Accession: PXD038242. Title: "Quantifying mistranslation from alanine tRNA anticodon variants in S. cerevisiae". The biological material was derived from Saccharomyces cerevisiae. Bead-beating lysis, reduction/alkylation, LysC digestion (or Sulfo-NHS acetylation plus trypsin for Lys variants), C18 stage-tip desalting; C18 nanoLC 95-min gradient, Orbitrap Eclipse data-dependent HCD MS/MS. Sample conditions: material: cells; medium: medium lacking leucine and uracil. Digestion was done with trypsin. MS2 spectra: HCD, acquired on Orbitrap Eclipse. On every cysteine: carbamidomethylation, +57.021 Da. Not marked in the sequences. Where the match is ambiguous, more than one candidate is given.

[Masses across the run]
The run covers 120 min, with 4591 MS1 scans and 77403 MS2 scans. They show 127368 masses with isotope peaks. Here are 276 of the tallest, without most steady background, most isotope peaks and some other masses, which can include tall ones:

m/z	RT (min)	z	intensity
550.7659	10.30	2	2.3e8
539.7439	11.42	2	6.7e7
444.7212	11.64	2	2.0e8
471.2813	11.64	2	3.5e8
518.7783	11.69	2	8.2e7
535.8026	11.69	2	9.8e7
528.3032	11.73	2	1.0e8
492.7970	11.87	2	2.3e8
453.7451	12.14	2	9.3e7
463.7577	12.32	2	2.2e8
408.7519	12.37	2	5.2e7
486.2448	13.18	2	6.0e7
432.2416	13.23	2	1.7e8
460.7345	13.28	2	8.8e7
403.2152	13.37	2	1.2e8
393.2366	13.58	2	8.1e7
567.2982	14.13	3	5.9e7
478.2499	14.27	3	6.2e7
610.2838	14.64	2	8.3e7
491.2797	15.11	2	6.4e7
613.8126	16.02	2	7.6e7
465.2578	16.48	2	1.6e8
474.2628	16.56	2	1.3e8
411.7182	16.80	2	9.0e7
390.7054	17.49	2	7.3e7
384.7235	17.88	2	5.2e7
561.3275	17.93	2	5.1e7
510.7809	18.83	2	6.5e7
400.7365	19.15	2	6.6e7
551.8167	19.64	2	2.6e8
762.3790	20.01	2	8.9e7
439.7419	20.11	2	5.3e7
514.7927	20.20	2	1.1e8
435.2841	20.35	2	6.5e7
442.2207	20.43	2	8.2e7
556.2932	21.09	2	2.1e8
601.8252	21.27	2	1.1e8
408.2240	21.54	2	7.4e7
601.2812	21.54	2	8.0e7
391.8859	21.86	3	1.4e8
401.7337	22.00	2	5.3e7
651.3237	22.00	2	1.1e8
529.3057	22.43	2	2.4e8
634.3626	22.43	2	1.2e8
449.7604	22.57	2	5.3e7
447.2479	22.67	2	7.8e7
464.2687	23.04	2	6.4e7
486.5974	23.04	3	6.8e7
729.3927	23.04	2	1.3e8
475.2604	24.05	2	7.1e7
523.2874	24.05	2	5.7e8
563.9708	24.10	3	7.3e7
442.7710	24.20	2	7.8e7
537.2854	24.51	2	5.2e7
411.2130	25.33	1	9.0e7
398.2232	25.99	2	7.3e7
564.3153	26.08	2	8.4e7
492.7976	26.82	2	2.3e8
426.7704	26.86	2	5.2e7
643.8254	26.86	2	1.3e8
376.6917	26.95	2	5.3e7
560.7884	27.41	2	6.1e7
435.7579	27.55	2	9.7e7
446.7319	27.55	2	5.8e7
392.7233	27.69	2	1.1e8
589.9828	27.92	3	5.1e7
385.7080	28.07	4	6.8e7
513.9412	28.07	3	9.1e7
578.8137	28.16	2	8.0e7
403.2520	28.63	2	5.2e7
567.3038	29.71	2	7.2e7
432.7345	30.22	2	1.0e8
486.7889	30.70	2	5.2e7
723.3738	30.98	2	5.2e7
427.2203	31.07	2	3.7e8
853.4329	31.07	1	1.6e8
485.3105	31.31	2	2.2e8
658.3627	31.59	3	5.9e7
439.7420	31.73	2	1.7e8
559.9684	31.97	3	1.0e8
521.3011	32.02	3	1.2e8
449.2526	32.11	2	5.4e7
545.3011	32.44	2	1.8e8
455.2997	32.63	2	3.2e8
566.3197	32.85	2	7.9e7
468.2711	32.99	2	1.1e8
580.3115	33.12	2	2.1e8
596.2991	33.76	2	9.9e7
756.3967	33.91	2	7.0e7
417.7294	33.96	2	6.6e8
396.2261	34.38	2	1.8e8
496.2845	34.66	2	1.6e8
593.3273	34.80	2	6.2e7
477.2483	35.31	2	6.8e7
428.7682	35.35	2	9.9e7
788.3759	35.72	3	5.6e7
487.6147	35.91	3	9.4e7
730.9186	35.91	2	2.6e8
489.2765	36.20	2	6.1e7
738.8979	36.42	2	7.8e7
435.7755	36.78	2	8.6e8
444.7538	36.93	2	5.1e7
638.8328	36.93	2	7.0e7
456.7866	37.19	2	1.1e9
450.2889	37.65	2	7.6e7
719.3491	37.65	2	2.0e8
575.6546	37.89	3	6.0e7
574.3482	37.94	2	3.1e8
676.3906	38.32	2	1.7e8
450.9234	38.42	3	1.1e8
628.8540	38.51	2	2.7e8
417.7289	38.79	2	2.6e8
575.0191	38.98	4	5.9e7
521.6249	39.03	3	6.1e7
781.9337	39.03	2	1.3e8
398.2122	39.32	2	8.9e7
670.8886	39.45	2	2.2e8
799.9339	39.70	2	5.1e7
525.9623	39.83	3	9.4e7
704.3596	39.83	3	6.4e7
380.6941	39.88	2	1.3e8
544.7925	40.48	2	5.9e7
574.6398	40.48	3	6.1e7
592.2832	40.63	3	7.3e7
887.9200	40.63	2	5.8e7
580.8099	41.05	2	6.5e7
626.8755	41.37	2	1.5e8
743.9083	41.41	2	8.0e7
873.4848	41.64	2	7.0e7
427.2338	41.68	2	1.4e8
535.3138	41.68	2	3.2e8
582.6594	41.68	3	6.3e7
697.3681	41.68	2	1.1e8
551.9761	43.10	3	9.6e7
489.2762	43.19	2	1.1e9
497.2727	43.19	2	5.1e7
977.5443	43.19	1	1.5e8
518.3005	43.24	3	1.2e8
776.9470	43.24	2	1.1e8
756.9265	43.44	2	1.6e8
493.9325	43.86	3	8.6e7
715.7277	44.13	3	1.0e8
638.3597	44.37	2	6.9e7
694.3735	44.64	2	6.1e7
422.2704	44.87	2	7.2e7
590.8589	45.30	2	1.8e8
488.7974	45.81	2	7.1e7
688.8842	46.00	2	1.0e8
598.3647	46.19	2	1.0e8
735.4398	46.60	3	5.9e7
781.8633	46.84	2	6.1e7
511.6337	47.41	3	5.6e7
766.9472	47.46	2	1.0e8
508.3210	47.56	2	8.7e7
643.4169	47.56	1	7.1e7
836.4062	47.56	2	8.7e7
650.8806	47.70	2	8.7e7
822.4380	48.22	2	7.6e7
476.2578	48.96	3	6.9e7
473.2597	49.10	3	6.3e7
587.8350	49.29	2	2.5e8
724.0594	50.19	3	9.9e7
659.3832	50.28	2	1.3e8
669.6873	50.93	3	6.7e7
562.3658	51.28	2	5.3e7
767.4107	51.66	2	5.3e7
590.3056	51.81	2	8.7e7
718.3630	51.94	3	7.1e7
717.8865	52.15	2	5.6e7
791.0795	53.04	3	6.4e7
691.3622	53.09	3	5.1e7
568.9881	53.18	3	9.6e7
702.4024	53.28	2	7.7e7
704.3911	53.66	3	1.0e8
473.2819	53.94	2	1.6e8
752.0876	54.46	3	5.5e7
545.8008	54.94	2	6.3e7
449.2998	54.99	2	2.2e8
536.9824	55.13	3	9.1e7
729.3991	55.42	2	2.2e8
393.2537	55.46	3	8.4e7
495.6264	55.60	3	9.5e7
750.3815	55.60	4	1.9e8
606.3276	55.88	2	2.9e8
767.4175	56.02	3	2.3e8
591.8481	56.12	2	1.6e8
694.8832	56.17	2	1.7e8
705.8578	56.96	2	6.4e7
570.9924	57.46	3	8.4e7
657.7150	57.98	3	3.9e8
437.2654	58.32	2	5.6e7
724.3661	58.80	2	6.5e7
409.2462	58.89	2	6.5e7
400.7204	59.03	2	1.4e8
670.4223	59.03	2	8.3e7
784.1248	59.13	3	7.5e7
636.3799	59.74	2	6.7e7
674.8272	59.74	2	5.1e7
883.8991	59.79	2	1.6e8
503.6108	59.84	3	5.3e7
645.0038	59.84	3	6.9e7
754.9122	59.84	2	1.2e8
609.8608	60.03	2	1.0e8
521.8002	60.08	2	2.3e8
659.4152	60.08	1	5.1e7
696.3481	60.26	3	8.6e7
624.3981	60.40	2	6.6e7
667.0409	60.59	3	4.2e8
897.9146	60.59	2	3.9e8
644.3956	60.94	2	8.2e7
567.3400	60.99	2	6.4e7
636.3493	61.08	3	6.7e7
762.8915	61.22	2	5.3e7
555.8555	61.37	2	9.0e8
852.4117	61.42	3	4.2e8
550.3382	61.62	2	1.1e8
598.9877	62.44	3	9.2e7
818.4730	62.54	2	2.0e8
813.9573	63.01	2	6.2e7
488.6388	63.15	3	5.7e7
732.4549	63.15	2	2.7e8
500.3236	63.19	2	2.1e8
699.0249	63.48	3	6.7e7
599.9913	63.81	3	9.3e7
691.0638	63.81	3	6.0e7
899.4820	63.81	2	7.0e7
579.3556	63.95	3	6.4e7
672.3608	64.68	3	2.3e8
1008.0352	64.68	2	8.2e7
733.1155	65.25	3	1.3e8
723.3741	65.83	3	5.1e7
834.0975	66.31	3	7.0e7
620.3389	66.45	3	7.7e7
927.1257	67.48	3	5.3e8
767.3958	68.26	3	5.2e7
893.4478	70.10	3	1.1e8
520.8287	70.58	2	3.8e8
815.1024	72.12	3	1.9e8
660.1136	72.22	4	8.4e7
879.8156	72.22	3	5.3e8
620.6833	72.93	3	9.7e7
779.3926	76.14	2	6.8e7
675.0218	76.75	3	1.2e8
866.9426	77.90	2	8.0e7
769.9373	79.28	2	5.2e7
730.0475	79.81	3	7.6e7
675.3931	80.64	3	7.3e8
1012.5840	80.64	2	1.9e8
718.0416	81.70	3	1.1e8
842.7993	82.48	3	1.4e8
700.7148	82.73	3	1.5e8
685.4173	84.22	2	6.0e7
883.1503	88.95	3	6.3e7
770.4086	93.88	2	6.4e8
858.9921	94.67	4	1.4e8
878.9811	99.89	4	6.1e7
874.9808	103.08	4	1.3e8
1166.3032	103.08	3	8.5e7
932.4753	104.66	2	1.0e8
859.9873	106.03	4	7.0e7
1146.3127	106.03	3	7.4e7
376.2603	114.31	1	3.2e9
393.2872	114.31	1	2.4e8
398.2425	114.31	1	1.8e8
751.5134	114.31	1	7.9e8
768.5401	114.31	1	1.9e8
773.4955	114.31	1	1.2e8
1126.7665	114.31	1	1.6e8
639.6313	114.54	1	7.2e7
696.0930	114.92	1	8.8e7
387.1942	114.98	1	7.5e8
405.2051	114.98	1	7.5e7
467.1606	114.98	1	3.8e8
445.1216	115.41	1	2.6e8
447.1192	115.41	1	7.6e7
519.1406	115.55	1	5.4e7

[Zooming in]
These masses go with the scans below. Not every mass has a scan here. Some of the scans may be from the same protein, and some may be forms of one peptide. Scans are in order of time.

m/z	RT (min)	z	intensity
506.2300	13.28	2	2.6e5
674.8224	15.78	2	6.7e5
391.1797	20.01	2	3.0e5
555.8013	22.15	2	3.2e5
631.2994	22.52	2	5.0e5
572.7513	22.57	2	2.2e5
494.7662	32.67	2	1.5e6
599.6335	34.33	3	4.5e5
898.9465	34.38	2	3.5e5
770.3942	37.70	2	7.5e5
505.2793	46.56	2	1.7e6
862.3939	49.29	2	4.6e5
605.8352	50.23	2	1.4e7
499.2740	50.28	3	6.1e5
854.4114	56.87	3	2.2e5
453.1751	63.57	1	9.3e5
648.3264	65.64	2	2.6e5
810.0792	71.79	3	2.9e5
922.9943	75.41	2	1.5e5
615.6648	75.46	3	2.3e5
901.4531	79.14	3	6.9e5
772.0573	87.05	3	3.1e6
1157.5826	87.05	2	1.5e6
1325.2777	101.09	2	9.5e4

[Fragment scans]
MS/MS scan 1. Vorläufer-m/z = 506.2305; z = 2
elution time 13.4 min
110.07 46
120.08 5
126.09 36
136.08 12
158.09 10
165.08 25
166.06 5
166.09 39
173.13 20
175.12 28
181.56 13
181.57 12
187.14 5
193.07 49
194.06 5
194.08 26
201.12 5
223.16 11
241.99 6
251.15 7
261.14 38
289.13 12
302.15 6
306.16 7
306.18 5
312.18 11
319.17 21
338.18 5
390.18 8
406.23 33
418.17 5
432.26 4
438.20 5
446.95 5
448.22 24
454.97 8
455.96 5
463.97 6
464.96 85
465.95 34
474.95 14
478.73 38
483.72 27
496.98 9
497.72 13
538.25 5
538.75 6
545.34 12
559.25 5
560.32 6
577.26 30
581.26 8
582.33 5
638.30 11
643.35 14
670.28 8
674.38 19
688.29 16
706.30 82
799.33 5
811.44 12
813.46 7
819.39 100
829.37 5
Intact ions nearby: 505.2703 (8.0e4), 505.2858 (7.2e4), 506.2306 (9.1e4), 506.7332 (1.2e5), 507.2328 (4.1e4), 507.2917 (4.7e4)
Assigned peaks: no ion series assigned
Best candidate: unidentified

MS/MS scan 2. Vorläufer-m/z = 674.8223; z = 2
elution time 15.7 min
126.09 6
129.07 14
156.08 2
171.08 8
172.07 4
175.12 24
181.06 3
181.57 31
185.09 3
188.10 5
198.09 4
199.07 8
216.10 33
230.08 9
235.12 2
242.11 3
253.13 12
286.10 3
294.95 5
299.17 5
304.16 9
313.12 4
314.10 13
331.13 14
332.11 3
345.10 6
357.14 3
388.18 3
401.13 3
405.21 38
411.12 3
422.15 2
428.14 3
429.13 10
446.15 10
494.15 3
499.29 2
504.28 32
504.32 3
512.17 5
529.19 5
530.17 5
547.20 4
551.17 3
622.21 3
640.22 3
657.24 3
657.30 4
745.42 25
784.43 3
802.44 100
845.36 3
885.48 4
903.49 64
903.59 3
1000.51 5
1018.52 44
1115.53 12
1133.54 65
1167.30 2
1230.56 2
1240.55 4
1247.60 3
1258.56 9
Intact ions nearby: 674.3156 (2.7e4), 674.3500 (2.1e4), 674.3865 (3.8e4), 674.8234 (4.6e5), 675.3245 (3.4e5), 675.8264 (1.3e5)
Assigned peaks: y1 +R 175.12, y2 +E 304.16, y3 +T 405.21, y4 +V 504.28, y6 +AK[Acetyl] 745.42, y7 +G 802.44, y8 +T 903.49, y9 +D 1018.52, y10 +D 1133.54, y11 +N 1247.60, b2 +TN 216.10, b3 +D 331.13, b4 +D 446.15, b5 +T 547.20, b8 +GAK[Acetyl] 845.36, y3-NH3 388.18, y7-H2O 784.43, y8-H2O 885.48, y9-H2O 1000.51, y10-H2O 1115.53, y11-NH3 1230.56, b2-H2O 198.09, b2-NH3 199.07, b3-H2O 313.12, b3-NH3 314.10, b4-H2O 428.14, b4-NH3 429.13, b5-H2O 529.19, b5-NH3 530.17, b7-H2O 657.24, a2 188.10, int GA 129.07, int ND 230.08, int GAK[Acetyl] 299.17, int DDT 332.11, int NDD 345.10, immonium K(ac)-NH3 126.09
Best candidate: TNDDTGAK[Acetyl]VTER
Reliability: confident, 99%
Also possible: none in contention

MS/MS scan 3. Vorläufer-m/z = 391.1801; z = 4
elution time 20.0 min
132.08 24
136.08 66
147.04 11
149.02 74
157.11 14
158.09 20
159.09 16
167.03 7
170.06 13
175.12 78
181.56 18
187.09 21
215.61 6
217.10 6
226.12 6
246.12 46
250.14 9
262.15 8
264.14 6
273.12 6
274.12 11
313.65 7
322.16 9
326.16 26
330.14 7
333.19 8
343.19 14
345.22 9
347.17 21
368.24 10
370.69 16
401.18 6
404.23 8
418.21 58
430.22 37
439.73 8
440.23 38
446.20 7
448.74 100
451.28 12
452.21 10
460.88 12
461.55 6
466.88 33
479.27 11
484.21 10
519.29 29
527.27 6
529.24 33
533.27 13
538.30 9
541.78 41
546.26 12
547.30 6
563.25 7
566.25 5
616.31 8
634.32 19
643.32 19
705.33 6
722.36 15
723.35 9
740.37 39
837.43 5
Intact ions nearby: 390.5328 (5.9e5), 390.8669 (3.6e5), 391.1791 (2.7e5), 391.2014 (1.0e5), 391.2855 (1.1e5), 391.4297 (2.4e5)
Assigned peaks: no ion series assigned
Best candidate: unknown
Seems to contain ions of: SWRPPQAGDR, 3+, precursor 390.53. Ions: y1 175.12, b2 274.12, y3 347.17, y4 418.21, b3 430.22, b4 527.27, y5 546.26, y6 643.32, y7 740.37

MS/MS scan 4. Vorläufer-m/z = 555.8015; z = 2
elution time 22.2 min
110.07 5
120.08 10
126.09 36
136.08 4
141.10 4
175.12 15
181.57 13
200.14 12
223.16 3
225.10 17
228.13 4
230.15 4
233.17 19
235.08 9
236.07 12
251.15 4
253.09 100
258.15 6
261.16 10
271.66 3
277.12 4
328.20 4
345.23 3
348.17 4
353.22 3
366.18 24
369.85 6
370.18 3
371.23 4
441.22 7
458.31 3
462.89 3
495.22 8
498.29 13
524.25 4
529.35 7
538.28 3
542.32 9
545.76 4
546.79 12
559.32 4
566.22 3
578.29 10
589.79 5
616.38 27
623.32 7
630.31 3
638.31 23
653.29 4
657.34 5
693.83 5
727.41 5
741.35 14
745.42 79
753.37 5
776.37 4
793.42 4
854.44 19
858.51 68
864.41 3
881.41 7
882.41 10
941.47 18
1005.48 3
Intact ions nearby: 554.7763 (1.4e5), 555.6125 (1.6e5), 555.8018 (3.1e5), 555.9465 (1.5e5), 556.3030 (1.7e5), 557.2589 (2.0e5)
Assigned peaks: y1 +R 175.12, y2 +K[Acetyl] 345.23, y3 +I 458.31, y4 +A 529.35, y5 +S 616.38, y6 +E 745.42, y7 +I 858.51, y8^2 +H 498.29, b2 +DH 253.09, b3 +I 366.18, b4 +E 495.22, b6 +SA 653.29, y2-NH3 328.20, y6-H2O 727.41, b2-H2O 235.08, b3-H2O 348.17, a2 225.10, parent-H2O^2 546.79, int HI-CO 223.16, int HI 251.15, immonium H 110.07, immonium K(ac)-NH3 126.09
Best candidate: DHIESAIK[Acetyl]R
Reliability: confident, 99%
Also possible: none in contention

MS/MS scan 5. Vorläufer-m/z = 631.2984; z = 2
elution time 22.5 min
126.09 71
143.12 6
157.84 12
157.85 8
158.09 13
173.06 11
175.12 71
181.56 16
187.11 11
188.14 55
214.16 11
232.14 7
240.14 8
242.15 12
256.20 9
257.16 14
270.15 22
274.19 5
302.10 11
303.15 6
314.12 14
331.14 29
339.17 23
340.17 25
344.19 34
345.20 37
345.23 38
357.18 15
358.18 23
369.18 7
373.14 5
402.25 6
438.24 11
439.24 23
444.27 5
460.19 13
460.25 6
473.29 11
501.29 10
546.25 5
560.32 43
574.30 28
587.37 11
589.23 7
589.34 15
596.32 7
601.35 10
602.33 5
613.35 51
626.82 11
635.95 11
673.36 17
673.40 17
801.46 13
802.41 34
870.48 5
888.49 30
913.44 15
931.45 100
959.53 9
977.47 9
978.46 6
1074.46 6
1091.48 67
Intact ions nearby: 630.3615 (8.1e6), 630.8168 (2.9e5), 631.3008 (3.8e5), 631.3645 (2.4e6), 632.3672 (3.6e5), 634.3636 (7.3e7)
Assigned peaks: y1 +R 175.12, y3 +GL 345.23, y4 +D 460.25, y5 +N 574.30, y6 +V 673.36, y7 +E 802.41, y8 +E 931.45, y9 +C 1091.48, y9^2 546.25, b2 +K[Acetyl]C 331.14, b3 +E 460.19, b4 +E 589.23, y1-NH3 158.09, y8-H2O 913.44, y9-NH3 1074.46, b2-NH3 314.12, a1 143.12, a2 303.15, immonium K(ac)-NH3 126.09
Best candidate: K[Acetyl]CEEVNDGLR
Reliability: confident, 98%
Also possible: none in contention

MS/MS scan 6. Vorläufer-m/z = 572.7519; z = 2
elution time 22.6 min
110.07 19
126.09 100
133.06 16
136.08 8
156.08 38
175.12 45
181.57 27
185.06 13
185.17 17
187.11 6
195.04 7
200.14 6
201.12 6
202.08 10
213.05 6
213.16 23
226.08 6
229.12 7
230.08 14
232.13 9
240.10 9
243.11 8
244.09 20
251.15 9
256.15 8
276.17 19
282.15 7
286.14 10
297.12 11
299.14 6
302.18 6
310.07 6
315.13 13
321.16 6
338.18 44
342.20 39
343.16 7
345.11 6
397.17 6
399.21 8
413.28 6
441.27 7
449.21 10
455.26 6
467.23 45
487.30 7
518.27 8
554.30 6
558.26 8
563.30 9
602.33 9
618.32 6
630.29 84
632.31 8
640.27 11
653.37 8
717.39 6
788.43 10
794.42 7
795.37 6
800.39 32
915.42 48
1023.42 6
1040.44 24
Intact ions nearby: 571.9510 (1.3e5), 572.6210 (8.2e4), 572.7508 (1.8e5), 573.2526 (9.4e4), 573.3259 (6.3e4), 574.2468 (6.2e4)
Assigned peaks: y1 +R 175.12, y2 +Y 338.18, y3 +E 467.23, y4 +Y 630.29, y5 +K[Acetyl] 800.39, y6 +D 915.42, b2 +DN 230.08, b3 +D 345.11, y2-NH3 321.16, y3-H2O 449.21, b2-NH3 213.05, a2 202.08, immonium K(ac)-NH3 126.09, immonium Y 136.08
Best candidate: DNDK[Acetyl]YEYR
Reliability: confident, 99%
Also possible: none in contention

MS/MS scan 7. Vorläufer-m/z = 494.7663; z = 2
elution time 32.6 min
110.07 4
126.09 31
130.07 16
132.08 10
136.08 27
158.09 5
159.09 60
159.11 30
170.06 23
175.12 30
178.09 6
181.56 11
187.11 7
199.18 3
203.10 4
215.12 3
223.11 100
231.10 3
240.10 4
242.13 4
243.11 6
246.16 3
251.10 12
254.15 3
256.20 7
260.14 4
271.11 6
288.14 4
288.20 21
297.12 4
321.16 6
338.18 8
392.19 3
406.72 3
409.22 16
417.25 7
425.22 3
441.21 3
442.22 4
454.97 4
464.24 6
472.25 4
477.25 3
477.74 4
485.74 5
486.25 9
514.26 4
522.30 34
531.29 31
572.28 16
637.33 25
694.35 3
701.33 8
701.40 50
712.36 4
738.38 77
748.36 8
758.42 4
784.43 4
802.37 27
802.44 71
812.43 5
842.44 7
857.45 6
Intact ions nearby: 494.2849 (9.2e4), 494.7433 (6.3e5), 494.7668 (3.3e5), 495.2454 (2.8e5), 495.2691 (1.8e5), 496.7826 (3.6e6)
Assigned peaks: y1 +R 175.12, y2 +L 288.20, y3 +E 417.25, y4 +N 531.29, y5 +K[Acetyl] 701.40, y6 +T 802.44, b2 +WT 288.14, b4 +K[Acetyl]N 572.28, b5 +E 701.33, y1-NH3 158.09, y4-NH3 514.26, y6-H2O 784.43, b3-NH3 441.21, a2 260.14, parent-NH3^2 486.25, immonium K(ac)-NH3 126.09, immonium W 159.09
Best candidate: WTK[Acetyl]NELR
Reliability: confident, 99%
Also possible: none in contention

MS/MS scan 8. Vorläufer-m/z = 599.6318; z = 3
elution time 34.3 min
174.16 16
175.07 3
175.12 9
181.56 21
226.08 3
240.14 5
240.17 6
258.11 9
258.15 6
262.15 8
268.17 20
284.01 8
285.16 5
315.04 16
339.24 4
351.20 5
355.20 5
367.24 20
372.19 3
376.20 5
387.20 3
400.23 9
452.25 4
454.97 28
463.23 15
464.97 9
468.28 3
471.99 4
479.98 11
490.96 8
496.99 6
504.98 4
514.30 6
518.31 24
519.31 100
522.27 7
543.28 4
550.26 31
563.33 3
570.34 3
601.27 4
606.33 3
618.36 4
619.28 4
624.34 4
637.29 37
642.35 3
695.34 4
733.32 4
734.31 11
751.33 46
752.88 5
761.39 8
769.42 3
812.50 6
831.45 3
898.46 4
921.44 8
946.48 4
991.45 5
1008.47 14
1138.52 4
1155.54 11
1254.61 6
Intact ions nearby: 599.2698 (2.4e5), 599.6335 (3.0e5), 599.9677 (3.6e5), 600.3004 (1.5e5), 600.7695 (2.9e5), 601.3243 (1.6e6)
Assigned peaks: y1 +R 175.12, y2 +S 262.15, y3 +N 376.20, y4 +S 463.23, y5 +S 550.26, y6 +S 637.29, y7 +N 751.33, y8 +K[Acetyl] 921.44, y9 +S 1008.47, y10 +F 1155.54, y11 +V 1254.61, y13^2 +PK[Acetyl] 761.39, b2 +SS 175.07, b5 +TPK[Acetyl] 543.28, b6 +V 642.35, y6-H2O 619.28, y7-H2O 733.32, y7-NH3 734.31, y9-NH3 991.45, y10-NH3 1138.52, y13-NH3^2 752.88, b3-H2O 258.11, b6-H2O 624.34, int PK[Acetyl]V 367.24, int SK[Acetyl]N 372.19, int TPK[Acetyl]V 468.28, int PK[Acetyl]VF 514.30
Best candidate: SSTPK[Acetyl]VFSK[Acetyl]NSSSNSR
Reliability: fairly confident, 90%
Also possible: none in contention

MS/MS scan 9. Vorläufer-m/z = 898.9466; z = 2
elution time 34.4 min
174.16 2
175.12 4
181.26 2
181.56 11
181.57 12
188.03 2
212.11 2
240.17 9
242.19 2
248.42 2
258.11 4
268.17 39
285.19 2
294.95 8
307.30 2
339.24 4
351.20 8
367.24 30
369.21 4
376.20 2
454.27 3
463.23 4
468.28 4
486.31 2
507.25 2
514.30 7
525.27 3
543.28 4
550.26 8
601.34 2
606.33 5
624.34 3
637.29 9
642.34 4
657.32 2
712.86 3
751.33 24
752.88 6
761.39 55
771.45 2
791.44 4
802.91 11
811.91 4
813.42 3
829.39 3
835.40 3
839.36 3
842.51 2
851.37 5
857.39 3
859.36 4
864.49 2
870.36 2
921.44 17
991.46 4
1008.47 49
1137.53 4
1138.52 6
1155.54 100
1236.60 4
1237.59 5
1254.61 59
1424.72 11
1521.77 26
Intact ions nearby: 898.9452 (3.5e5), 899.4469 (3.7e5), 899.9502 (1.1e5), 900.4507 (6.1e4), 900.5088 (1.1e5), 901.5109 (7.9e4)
Same neutral mass as scan 8, at another charge and at about the same time. Shared peaks include scan 8's y5, y6, y7, y8, y9, y10, y11 and y13^2.
Assigned peaks: y1 +R 175.12, y3 +NS 376.20, y4 +S 463.23, y5 +S 550.26, y6 +S 637.29, y7 +N 751.33, y8 +K[Acetyl] 921.44, y9 +S 1008.47, y10 +F 1155.54, y11 +V 1254.61, y12 +K[Acetyl] 1424.72, y12^2 712.86, y13 +P 1521.77, y13^2 761.39, y14^2 +T 811.91, b5 543.28, b6 +V 642.34, y10-H2O 1137.53, y10-NH3 1138.52, y11-H2O 1236.60, y11-NH3 1237.59, y13-NH3^2 752.88, y14-H2O^2 802.91, b3-H2O 258.11, b5-H2O 525.27, b6-H2O 624.34, int PK[Acetyl]-CO 240.17, int PK[Acetyl] 268.17, int TPK[Acetyl]-H2O 351.20, int PK[Acetyl]V 367.24, int TPK[Acetyl] 369.21, int TPK[Acetyl]V 468.28, int PK[Acetyl]VF 514.30, int PK[Acetyl]VFS 601.34
Best candidate: SSTPK[Acetyl]VFSK[Acetyl]NSSSNSR
Reliability: fairly confident, 90%
Also possible: none in contention

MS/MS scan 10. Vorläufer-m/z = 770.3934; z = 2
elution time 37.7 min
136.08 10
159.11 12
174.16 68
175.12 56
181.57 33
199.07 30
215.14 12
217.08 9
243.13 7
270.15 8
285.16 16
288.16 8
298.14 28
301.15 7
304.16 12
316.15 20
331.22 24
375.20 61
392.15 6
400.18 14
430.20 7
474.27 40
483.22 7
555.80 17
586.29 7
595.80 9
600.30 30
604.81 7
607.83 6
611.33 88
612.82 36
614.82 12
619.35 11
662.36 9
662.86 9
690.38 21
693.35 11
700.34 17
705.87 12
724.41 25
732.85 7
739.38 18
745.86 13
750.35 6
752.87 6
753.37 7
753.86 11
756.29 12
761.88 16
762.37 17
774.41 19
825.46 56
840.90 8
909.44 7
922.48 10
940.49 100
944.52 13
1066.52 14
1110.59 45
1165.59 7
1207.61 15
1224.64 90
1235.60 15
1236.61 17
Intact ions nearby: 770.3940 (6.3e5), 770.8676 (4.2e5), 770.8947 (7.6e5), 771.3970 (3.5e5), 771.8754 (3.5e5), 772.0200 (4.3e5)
Assigned peaks: y1 +R 175.12, y2 +E 304.16, y3 +A 375.20, y4 +V 474.27, y5 +H 611.33, y6 +I 724.41, y7 +T 825.46, y8 +D 940.49, y9 +K[Acetyl] 1110.59, y9^2 555.80, y10 +N 1224.64, y10^2 612.82, y11^2 +V 662.36, y12^2 +S 705.87, b2 +[Acetyl]-SS 217.08, b3 +V 316.15, b4 +N 430.20, b5 +K[Acetyl] 600.30, b9 1066.52, b10 +V 1165.59, y8-H2O 922.48, y10-NH3 1207.61, b2-H2O 199.07, b3-H2O 298.14, a3 288.16, parent-NH3^2 761.88, int TI 215.14, int NK[Acetyl] 285.16, int SVN 301.15, int NK[Acetyl]D 400.18, y11^2 iso1 662.86, parent-NH3^2 iso1 762.37
Best candidate: [Acetyl]-SSVNK[Acetyl]DTIHVAER
Reliability: confident, 99%
Also possible: none in contention

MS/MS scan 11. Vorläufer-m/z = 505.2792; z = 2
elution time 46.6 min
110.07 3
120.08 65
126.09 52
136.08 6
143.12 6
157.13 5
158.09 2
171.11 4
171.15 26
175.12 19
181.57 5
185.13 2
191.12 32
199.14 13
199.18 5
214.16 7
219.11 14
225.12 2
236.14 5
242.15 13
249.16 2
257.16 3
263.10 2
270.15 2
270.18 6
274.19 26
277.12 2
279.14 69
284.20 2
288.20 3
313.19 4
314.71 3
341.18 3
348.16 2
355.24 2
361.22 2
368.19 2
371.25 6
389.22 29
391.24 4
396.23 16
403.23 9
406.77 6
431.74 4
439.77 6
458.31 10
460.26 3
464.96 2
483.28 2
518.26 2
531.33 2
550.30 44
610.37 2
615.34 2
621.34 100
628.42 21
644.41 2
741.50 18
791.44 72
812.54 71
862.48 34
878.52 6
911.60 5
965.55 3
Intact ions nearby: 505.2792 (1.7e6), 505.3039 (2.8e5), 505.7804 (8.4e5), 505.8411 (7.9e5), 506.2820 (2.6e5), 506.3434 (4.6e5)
Assigned peaks: y1 +R 175.12, y2 +V 274.19, y3 +E 403.23, y4 +F 550.30, y5 +A 621.34, y6 +K[Acetyl] 791.44, y6^2 396.23, y7 +A 862.48, y7^2 431.74, b2 +FA 219.11, b3 +K[Acetyl] 389.22, b4 +A 460.26, y1-NH3 158.09, y2-NH3 257.16, a2 191.12, a3 361.22, int AK[Acetyl]-CO 214.16, int AK[Acetyl] 242.15, int FE 277.12, int AK[Acetyl]A 313.19, int AFE 348.16, int K[Acetyl]AFE 518.26, immonium F 120.08, immonium K(ac)-NH3 126.09, immonium K(ac) 143.12
Best candidate: FAK[Acetyl]AFEVR
Reliability: confident, 99%
Also possible: none in contention

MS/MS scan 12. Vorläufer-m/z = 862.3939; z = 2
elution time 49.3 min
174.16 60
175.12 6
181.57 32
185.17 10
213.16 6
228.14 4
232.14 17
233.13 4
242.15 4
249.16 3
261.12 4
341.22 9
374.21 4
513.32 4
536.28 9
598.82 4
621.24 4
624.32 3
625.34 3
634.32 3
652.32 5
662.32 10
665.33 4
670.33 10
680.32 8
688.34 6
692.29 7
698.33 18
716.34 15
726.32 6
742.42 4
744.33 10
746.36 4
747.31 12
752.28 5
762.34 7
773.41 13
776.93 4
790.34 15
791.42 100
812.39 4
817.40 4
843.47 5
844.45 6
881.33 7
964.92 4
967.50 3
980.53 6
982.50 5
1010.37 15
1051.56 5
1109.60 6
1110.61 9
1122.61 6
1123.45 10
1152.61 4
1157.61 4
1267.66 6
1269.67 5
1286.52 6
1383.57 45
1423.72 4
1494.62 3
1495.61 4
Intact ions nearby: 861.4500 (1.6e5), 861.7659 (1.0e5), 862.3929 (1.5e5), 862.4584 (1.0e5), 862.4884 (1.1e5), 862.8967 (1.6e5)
Assigned peaks: no ion series assigned
Best candidate: no confident match

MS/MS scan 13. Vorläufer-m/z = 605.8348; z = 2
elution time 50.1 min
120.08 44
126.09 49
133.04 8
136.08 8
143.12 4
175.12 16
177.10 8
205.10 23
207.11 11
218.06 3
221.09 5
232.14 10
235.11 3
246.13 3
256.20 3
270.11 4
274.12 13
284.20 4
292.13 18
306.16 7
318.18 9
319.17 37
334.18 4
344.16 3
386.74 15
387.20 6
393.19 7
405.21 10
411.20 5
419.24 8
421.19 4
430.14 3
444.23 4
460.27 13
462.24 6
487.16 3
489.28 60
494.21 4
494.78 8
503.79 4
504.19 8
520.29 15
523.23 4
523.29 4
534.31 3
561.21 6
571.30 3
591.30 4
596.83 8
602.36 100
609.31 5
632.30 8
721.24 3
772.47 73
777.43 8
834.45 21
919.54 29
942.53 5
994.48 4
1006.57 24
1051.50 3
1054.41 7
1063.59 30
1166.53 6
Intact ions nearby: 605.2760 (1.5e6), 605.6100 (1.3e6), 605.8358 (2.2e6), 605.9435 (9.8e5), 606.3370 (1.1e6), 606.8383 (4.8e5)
Assigned peaks: y1 +R 175.12, y2 +G 232.14, y3 +S 319.17, y4 +K[Acetyl] 489.28, y5 +L 602.36, y6 +K[Acetyl] 772.47, y6^2 386.74, y7 +F 919.54, y7^2 460.27, y8 +S 1006.57, y8^2 503.79, y9 +G 1063.59, b2 +FG 205.10, b3 +S 292.13, y8-H2O^2 494.78, y9-H2O^2 523.29, b3-H2O 274.12, b4-H2O 421.19, b5-H2O 591.30, a2 177.10, parent-H2O^2 596.83, int SF-CO 207.11, int SF 235.11, int K[Acetyl]L-CO 256.20, int K[Acetyl]L 284.20, int FK[Acetyl] 318.18, int SFK[Acetyl]-H2O 387.20, int SFK[Acetyl] 405.21, int GSFK[Acetyl] 462.24, immonium F 120.08, immonium K(ac)-NH3 126.09, immonium K(ac) 143.12
Best candidate: FGSFK[Acetyl]LK[Acetyl]SGR
Reliability: fairly confident, 90%
Also possible: none in contention

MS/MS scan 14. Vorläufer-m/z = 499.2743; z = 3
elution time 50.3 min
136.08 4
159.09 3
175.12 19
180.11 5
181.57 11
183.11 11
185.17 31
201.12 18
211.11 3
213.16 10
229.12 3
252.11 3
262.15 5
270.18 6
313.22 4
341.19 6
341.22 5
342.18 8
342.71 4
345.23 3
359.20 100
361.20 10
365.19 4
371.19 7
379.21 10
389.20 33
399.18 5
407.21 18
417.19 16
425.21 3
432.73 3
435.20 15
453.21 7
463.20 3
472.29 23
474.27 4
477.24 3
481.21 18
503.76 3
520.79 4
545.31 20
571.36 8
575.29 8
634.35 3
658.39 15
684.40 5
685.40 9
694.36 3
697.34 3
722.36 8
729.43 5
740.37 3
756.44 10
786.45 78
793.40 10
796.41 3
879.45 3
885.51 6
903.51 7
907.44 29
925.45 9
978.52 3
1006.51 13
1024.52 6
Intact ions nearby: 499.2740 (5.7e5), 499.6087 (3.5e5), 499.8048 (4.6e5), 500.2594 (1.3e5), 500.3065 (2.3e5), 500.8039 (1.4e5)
Assigned peaks: y1 +R 175.12, y2 +S 262.15, y3 +P 359.20, y3^2 180.11, y4 +I 472.29, y5 +V 571.36, y6 +N 685.40, y7 +A 756.44, y8 +F 903.51, y9^2 +H 520.79, y11^2 +LN 634.35, b2 +EV 229.12, b6 740.37, b8 +AN 925.45, b9 +V 1024.52, y3-H2O 341.19, y3-NH3 342.18, b2-H2O 211.11, b5-H2O 575.29, b6-H2O 722.36, b7-H2O 793.40, b8-H2O 907.44, b9-H2O 1006.51, b9-H2O^2 503.76, a2 201.12, int NH 252.11, int LNH 365.19, int NHF 399.18
Best candidate: EVLNHFANVIPSR
Reliability: confident, 99%
Also possible: none in contention
Likely also present: LVGAIAELGR, 2+, precursor 499.80. Ions: b2 213.16, b3 270.18, b4 341.22, y3 345.23, y4 474.27, y5 545.31, y6 658.39, y7 729.43, y8 786.45, y9 885.51

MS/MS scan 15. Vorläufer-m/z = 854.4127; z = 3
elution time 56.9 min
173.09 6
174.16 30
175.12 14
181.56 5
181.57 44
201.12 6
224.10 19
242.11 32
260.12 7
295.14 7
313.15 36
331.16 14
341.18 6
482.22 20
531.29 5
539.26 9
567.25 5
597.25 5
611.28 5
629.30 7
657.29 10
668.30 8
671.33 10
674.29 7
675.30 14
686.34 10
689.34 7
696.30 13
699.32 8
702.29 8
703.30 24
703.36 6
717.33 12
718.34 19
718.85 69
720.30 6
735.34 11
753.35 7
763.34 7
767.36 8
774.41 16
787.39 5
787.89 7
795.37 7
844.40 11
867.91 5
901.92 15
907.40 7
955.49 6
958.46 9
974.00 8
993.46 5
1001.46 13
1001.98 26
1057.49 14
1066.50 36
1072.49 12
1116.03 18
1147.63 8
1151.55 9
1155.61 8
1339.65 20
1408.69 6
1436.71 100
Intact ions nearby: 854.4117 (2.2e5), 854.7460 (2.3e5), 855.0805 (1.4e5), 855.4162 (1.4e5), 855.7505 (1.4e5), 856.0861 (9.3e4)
Assigned peaks: y1 +R 175.12, y3 +FC 482.22, y4 +D 597.25, y7 +SFK[Acetyl] 1001.46, y8 +A 1072.49, y10 +PK[Acetyl] 1339.65, y11 +P 1436.71, y11^2 718.85, y12^2 +H 787.39, y13^2 +N 844.40, y14^2 +D 901.92, y15^2 +L 958.46, y16^2 +S 1001.98, y17^2 +E 1066.50, y18^2 +V 1116.03, y19^2 +A 1151.55, b3 +AST 260.12, b4 +A 331.16, y16-NH3^2 993.46, y17-H2O^2 1057.49, b3-H2O 242.11, b4-H2O 313.15, b18-H2O^2 974.00, int TA 173.09, int SL 201.12, y12^2 iso1 787.89
Best candidate: ASTAVESLDNHPPK[Acetyl]ASFK[Acetyl]DFCR
Reliability: leaning, 80%
Also possible: none in contention

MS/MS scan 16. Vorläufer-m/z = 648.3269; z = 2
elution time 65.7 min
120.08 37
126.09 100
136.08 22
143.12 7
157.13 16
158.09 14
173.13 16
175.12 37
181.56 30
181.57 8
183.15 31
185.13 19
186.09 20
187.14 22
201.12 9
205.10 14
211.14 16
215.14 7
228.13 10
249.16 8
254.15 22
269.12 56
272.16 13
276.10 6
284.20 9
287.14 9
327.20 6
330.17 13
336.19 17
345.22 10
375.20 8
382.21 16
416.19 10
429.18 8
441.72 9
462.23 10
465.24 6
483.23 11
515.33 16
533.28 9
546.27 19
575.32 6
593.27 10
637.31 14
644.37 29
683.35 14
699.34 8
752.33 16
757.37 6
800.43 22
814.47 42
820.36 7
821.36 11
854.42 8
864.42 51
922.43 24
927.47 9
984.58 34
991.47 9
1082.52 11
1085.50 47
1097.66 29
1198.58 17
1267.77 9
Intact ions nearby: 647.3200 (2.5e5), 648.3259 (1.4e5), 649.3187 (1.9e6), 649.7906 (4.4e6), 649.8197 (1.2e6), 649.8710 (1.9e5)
Assigned peaks: y1 +R 175.12, y4 +FWE 637.31, y5 +D 752.33, y6 +K[Acetyl] 922.43, y7 +Y 1085.50, y8 +L 1198.58, b2 +PL 211.14, b5^2 +YK[Acetyl]D 330.17, y1-NH3 158.09, y2-NH3 287.14, a2 183.15, immonium F 120.08, immonium K(ac)-NH3 126.09, immonium Y 136.08, immonium K(ac) 143.12
Best candidate: PLYK[Acetyl]DFWER
Reliability: confident, 99%
Also possible: none in contention

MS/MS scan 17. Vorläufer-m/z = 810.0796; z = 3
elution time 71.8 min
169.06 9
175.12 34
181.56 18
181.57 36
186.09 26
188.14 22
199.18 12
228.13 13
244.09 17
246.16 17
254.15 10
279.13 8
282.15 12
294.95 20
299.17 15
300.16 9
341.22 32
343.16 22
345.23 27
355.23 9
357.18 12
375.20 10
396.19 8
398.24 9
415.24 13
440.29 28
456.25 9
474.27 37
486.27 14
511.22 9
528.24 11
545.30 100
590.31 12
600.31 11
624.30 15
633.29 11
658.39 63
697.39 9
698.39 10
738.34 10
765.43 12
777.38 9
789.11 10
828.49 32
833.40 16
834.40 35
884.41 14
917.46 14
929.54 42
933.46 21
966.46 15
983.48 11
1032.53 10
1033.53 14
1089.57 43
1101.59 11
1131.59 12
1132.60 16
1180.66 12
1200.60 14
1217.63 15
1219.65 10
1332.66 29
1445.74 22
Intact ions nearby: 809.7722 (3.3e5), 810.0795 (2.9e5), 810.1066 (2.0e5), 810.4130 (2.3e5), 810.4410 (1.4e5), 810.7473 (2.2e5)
Assigned peaks: y1 +R 175.12, y2 +K[Acetyl] 345.23, y3 +E 474.27, y4 +A 545.30, y5 +I 658.39, y6 +K[Acetyl] 828.49, y7 +T 929.54, y8 +C 1089.57, y9 +Q 1217.63, y10 +D 1332.66, y11 +L 1445.74, b2 +AN 186.09, b3 +I 299.17, b5 +ND 528.24, b8 +LNE 884.41, b9 +V 983.48, y9-NH3 1200.60, y9-H2O^2 600.31, b2-NH3 169.06, b3-NH3 282.15, b4-NH3 396.19, b5-NH3 511.22, b6-NH3 624.30, b7-NH3 738.34, b9-NH3 966.46, b16-H2O^2 933.46, int NI 228.13, int NE 244.09, int EK[Acetyl] 300.16, int IND 343.16, int K[Acetyl]IA 355.23, int LNE 357.18, int INDL 456.25
Best candidate: ANINDLNEVLDQCTK[Acetyl]IAEK[Acetyl]R
Reliability: fairly confident, 90%
Also possible: none in contention

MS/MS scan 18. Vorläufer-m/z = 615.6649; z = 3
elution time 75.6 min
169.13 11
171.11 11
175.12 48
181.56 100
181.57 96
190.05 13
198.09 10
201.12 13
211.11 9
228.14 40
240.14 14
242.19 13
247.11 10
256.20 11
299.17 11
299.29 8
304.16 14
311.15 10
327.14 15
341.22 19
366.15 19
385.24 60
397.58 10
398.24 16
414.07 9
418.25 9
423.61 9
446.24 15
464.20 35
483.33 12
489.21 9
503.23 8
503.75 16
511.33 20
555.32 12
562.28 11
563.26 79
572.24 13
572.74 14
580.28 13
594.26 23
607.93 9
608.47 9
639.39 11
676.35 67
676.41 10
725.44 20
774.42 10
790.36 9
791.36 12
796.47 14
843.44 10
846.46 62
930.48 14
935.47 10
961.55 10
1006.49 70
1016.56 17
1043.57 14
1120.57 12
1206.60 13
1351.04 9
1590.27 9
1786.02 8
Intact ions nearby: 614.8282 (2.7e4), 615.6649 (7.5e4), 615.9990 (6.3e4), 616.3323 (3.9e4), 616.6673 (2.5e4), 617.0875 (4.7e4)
Assigned peaks: y1 +R 175.12, y2 +E 304.16, y3 +C 464.20, y4 +V 563.26, y5 +I 676.35, y6 +K[Acetyl] 846.46, y7 +C 1006.49, y7^2 503.75, y9 +SL 1206.60, b2 +GK[Acetyl] 228.14, b3 +L 341.22, b3^2 171.11, b4 +G 398.24, b5 +I 511.33, b6 +Q 639.39, b2-NH3 211.11, a5 483.33, int SL 201.12, int GIQ 299.17
Best candidate: GK[Acetyl]LGIQSLCK[Acetyl]IVCER
Reliability: fairly confident, 85%
Also possible: none in contention

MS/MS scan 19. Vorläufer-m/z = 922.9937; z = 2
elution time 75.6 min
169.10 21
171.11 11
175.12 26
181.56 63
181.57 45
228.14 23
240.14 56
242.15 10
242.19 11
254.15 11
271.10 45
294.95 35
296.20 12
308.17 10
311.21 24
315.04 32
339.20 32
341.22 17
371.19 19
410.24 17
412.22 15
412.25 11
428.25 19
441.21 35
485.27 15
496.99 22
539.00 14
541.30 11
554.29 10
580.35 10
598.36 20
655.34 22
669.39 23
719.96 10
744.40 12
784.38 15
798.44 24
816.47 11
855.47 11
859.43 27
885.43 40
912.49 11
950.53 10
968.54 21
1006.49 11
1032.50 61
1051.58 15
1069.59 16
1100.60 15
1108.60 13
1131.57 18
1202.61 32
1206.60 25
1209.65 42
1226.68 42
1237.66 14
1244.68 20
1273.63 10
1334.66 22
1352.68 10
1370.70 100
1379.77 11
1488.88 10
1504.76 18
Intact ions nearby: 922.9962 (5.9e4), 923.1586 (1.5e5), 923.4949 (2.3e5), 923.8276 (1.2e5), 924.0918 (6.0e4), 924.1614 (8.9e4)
The same neutral mass and time as scan 18, whose b2, b3, b3^2, y7 and y9 are here too. So this is probably the same peptide, although on its own this scan gives no match.
Assigned peaks: no ion series assigned
Best candidate: unidentified

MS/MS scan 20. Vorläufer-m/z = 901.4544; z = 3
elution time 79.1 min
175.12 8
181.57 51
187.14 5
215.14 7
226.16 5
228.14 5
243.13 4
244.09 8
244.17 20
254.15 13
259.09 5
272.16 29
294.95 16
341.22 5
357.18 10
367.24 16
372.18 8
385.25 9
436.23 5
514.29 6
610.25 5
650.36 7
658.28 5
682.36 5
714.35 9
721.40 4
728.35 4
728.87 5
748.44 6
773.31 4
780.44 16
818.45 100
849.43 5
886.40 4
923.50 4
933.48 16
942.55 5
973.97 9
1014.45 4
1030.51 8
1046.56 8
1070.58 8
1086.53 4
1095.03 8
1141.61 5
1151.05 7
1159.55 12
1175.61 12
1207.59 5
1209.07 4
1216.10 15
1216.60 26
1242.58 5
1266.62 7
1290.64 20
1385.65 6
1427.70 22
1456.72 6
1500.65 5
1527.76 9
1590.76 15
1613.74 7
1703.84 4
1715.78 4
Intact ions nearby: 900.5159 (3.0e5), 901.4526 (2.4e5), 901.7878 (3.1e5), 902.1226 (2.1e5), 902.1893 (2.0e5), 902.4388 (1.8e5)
Assigned peaks: y1 +R 175.12, y3 +NF 436.23, y5 +TL 650.36, y6 +A 721.40, y7 +P 818.45, y8 +D 933.48, y9 +I 1046.56, y10 +E 1175.61, y11 +D 1290.64, y12 +H 1427.70, y12^2 714.35, y13 +Y 1590.76, y14 +L 1703.84, y16^2 +NE 973.97, y17^2 +I 1030.51, y18^2 +E 1095.03, y19^2 +E 1159.55, y20^2 +L 1216.10, y21^2 +T 1266.62, b2 +K[Acetyl]T 272.16, b3 +L 385.25, b4 +E 514.29, y18-NH3^2 1086.53, y20-NH3^2 1207.59, b2-H2O 254.15, b3-H2O 367.24, a2 244.17, int TL-CO 187.14, int TL 215.14, int IN 228.14, int LE 243.13, int NE 244.09, int EE 259.09, int EIN 357.18, int LEE 372.18, y20^2 iso1 1216.60
Best candidate: K[Acetyl]TLEEINELYHDEIDPATLNFR
Reliability: confident, 99%
Also possible: none in contention

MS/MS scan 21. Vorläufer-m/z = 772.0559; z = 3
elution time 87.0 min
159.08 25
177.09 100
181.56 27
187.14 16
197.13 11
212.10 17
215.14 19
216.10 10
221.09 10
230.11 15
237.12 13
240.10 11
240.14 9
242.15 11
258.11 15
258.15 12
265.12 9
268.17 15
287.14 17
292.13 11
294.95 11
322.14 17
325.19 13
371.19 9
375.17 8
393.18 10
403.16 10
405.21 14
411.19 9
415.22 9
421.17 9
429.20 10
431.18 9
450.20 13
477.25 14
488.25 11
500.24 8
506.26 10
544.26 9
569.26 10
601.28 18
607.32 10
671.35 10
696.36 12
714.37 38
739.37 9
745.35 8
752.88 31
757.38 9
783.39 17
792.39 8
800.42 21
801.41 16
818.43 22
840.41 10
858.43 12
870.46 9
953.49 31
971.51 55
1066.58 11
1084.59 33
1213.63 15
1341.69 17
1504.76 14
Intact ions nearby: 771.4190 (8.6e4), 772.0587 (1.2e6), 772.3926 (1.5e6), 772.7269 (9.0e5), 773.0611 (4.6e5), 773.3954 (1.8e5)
Assigned peaks: y2 +SA 177.09, y6 569.26, y13^2 757.38, b2 +IT 215.14, b4 +AE 415.22, b5 +E 544.26, b6 +K[Acetyl] 714.37, b7 +S 801.41, b8 +K[Acetyl] 971.51, b9 +I 1084.59, b10 +E 1213.63, b10^2 607.32, b11 +Q 1341.69, b11^2 671.35, b12 +Y 1504.76, b12^2 752.88, y2-H2O 159.08, y3-H2O 230.11, y4-H2O 287.14, y5-H2O 450.20, y8-H2O 792.39, b2-H2O 197.13, b3-H2O 268.17, b6-H2O 696.36, b7-H2O 783.39, b8-H2O 953.49, b8-H2O^2 477.25, b9-H2O 1066.58, b13-H2O^2 800.42, a2 187.14, int GAS 216.10, int YG 221.09, int TY-CO 237.12, int EQ-H2O 240.10, int K[Acetyl]S-H2O 240.14, int LQ 242.15, int EQ 258.11, int K[Acetyl]S 258.15, int TY 265.12, int QY 292.13, int TYG 322.14, int IEQ 371.19, int QTY-H2O 375.17, int QTY 393.18, int EQY-H2O 403.16, int QYL 405.21, int EEK[Acetyl]-H2O 411.19, int EQY 421.17, int EEK[Acetyl] 429.20, int TAEE 431.18, int AEEK[Acetyl] 500.24, int YLQT 506.26
Best candidate: ITAEEK[Acetyl]SK[Acetyl]IEQYLQTYGASA
Reliability: fairly confident, 90%
Also possible: none in contention

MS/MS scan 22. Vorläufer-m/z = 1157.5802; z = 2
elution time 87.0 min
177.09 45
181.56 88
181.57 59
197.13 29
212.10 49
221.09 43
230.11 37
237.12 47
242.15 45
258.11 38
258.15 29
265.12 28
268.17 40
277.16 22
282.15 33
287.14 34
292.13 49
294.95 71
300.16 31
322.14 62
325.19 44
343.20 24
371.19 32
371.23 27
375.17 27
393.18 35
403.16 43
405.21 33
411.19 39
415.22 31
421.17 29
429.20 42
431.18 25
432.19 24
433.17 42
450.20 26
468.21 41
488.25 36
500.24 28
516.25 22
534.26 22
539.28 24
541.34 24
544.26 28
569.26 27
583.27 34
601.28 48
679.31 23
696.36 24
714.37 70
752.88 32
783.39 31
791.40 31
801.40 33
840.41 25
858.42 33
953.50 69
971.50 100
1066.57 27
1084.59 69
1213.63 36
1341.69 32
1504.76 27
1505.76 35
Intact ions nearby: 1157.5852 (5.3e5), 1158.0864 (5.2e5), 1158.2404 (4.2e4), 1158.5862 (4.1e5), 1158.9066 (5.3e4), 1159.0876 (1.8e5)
The same neutral mass as scan 21, at another charge and at about the same time. The peaks in common include scan 21's b8, b9, b10, b11, b12, b12^2, y2 and y6.
Assigned peaks: y2 +SA 177.09, y5 +YGA 468.21, y6 +T 569.26, b4 415.22, b5 +E 544.26, b6 +K[Acetyl] 714.37, b7 +S 801.40, b8 +K[Acetyl] 971.50, b9 +I 1084.59, b10 +E 1213.63, b11 +Q 1341.69, b12 +Y 1504.76, b12^2 752.88, y3-H2O 230.11, y4-H2O 287.14, y5-H2O 450.20, y7-H2O 679.31, b2-H2O 197.13, b3-H2O 268.17, b6-H2O 696.36, b7-H2O 783.39, b8-H2O 953.50, b9-H2O 1066.57, int YGA 292.13, int TYG 322.14, int LQT-H2O 325.19, int LQT 343.20, int IEQ 371.19, int SK[Acetyl]I 371.23, int QTY-H2O 375.17, int QTY 393.18, int EQY-H2O 403.16, int QYL 405.21, int EEK[Acetyl]-H2O 411.19, int EQY 421.17, int EEK[Acetyl] 429.20, int TAEE 431.18, int AEEK[Acetyl] 500.24, int IEQY 534.26, int K[Acetyl]SK[Acetyl]I 541.34, b12 iso1 1505.76
Best candidate: ITAEEK[Acetyl]SK[Acetyl]IEQYLQTYGASA
Reliability: fairly confident, 90%
Also possible: none in contention

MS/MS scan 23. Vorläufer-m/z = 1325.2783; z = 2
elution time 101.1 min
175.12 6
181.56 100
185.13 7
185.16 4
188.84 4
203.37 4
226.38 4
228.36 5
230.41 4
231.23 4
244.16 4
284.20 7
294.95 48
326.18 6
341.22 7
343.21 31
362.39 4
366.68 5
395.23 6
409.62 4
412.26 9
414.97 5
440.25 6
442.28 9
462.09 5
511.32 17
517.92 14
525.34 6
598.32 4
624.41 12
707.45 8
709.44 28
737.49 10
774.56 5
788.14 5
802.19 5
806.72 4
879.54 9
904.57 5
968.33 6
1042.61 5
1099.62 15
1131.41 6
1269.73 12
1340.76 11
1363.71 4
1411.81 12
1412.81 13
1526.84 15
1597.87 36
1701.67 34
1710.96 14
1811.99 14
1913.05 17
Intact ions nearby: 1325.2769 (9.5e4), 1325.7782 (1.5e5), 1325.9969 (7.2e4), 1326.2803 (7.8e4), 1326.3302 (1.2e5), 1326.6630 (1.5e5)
Assigned peaks: no ion series assigned
Best candidate: no reliable match

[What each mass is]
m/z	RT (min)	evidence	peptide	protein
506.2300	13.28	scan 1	unknown	-
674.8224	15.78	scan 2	TNDDTGAK[Acetyl]VTER	EHD3
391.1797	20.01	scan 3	unknown	-
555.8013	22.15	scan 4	DHIESAIK[Acetyl]R	EHD3
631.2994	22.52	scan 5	K[Acetyl]CEEVNDGLR	EHD3
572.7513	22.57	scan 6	DNDK[Acetyl]YEYR	FBP26
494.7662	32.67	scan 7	WTK[Acetyl]NELR	TYW1
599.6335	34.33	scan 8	SSTPK[Acetyl]VFSK[Acetyl]NSSSNSR	TYW1
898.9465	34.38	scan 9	SSTPK[Acetyl]VFSK[Acetyl]NSSSNSR	TYW1
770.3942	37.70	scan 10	[Acetyl]-SSVNK[Acetyl]DTIHVAER	PHO84
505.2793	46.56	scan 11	FAK[Acetyl]AFEVR	TYW1
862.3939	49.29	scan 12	unknown	-
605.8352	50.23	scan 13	FGSFK[Acetyl]LK[Acetyl]SGR	URA5
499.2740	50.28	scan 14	EVLNHFANVIPSR	EHD3
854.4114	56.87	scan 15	ASTAVESLDNHPPK[Acetyl]ASFK[Acetyl]DFCR (uncertain)	PHO84, if the peptide is right
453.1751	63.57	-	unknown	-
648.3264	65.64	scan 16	PLYK[Acetyl]DFWER	TYW1
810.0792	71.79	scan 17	ANINDLNEVLDQCTK[Acetyl]IAEK[Acetyl]R	EXO84
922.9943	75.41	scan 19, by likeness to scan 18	GK[Acetyl]LGIQSLCK[Acetyl]IVCER	EHD3
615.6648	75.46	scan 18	GK[Acetyl]LGIQSLCK[Acetyl]IVCER	EHD3
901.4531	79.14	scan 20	K[Acetyl]TLEEINELYHDEIDPATLNFR	PHO84
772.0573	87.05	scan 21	ITAEEK[Acetyl]SK[Acetyl]IEQYLQTYGASA	URA5
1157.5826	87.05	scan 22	ITAEEK[Acetyl]SK[Acetyl]IEQYLQTYGASA	URA5
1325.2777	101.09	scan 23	unknown	-

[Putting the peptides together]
- Scans 2, 4, 5, 14 and 18: 5 peptides of Small ribosomal subunit protein mS47 (EHD3, P28817). These scans cover residues 345-353, 448-472 and 474-498 of its 500 residues.
- Scans 7, 8, 9, 11 and 16: 4 peptides of S-adenosyl-L-methionine-dependent tRNA 4-demethylwyosine synthase (TYW1, Q08960). These scans cover residues 157-172, 446-452, 534-541 and 610-618 of its 810 residues.
- Scans 10 and 20: 2 peptides of Inorganic phosphate transporter PHO84 (PHO84, P25297). These scans cover residues 2-14 and 548-569 of its 587 residues. Scan 15 may belong here too.
- Scans 13, 21 and 22: 2 peptides of Orotate phosphoribosyltransferase 1 (URA5, P13298). These scans cover residues 24-33 and 207-226 of its 226 residues.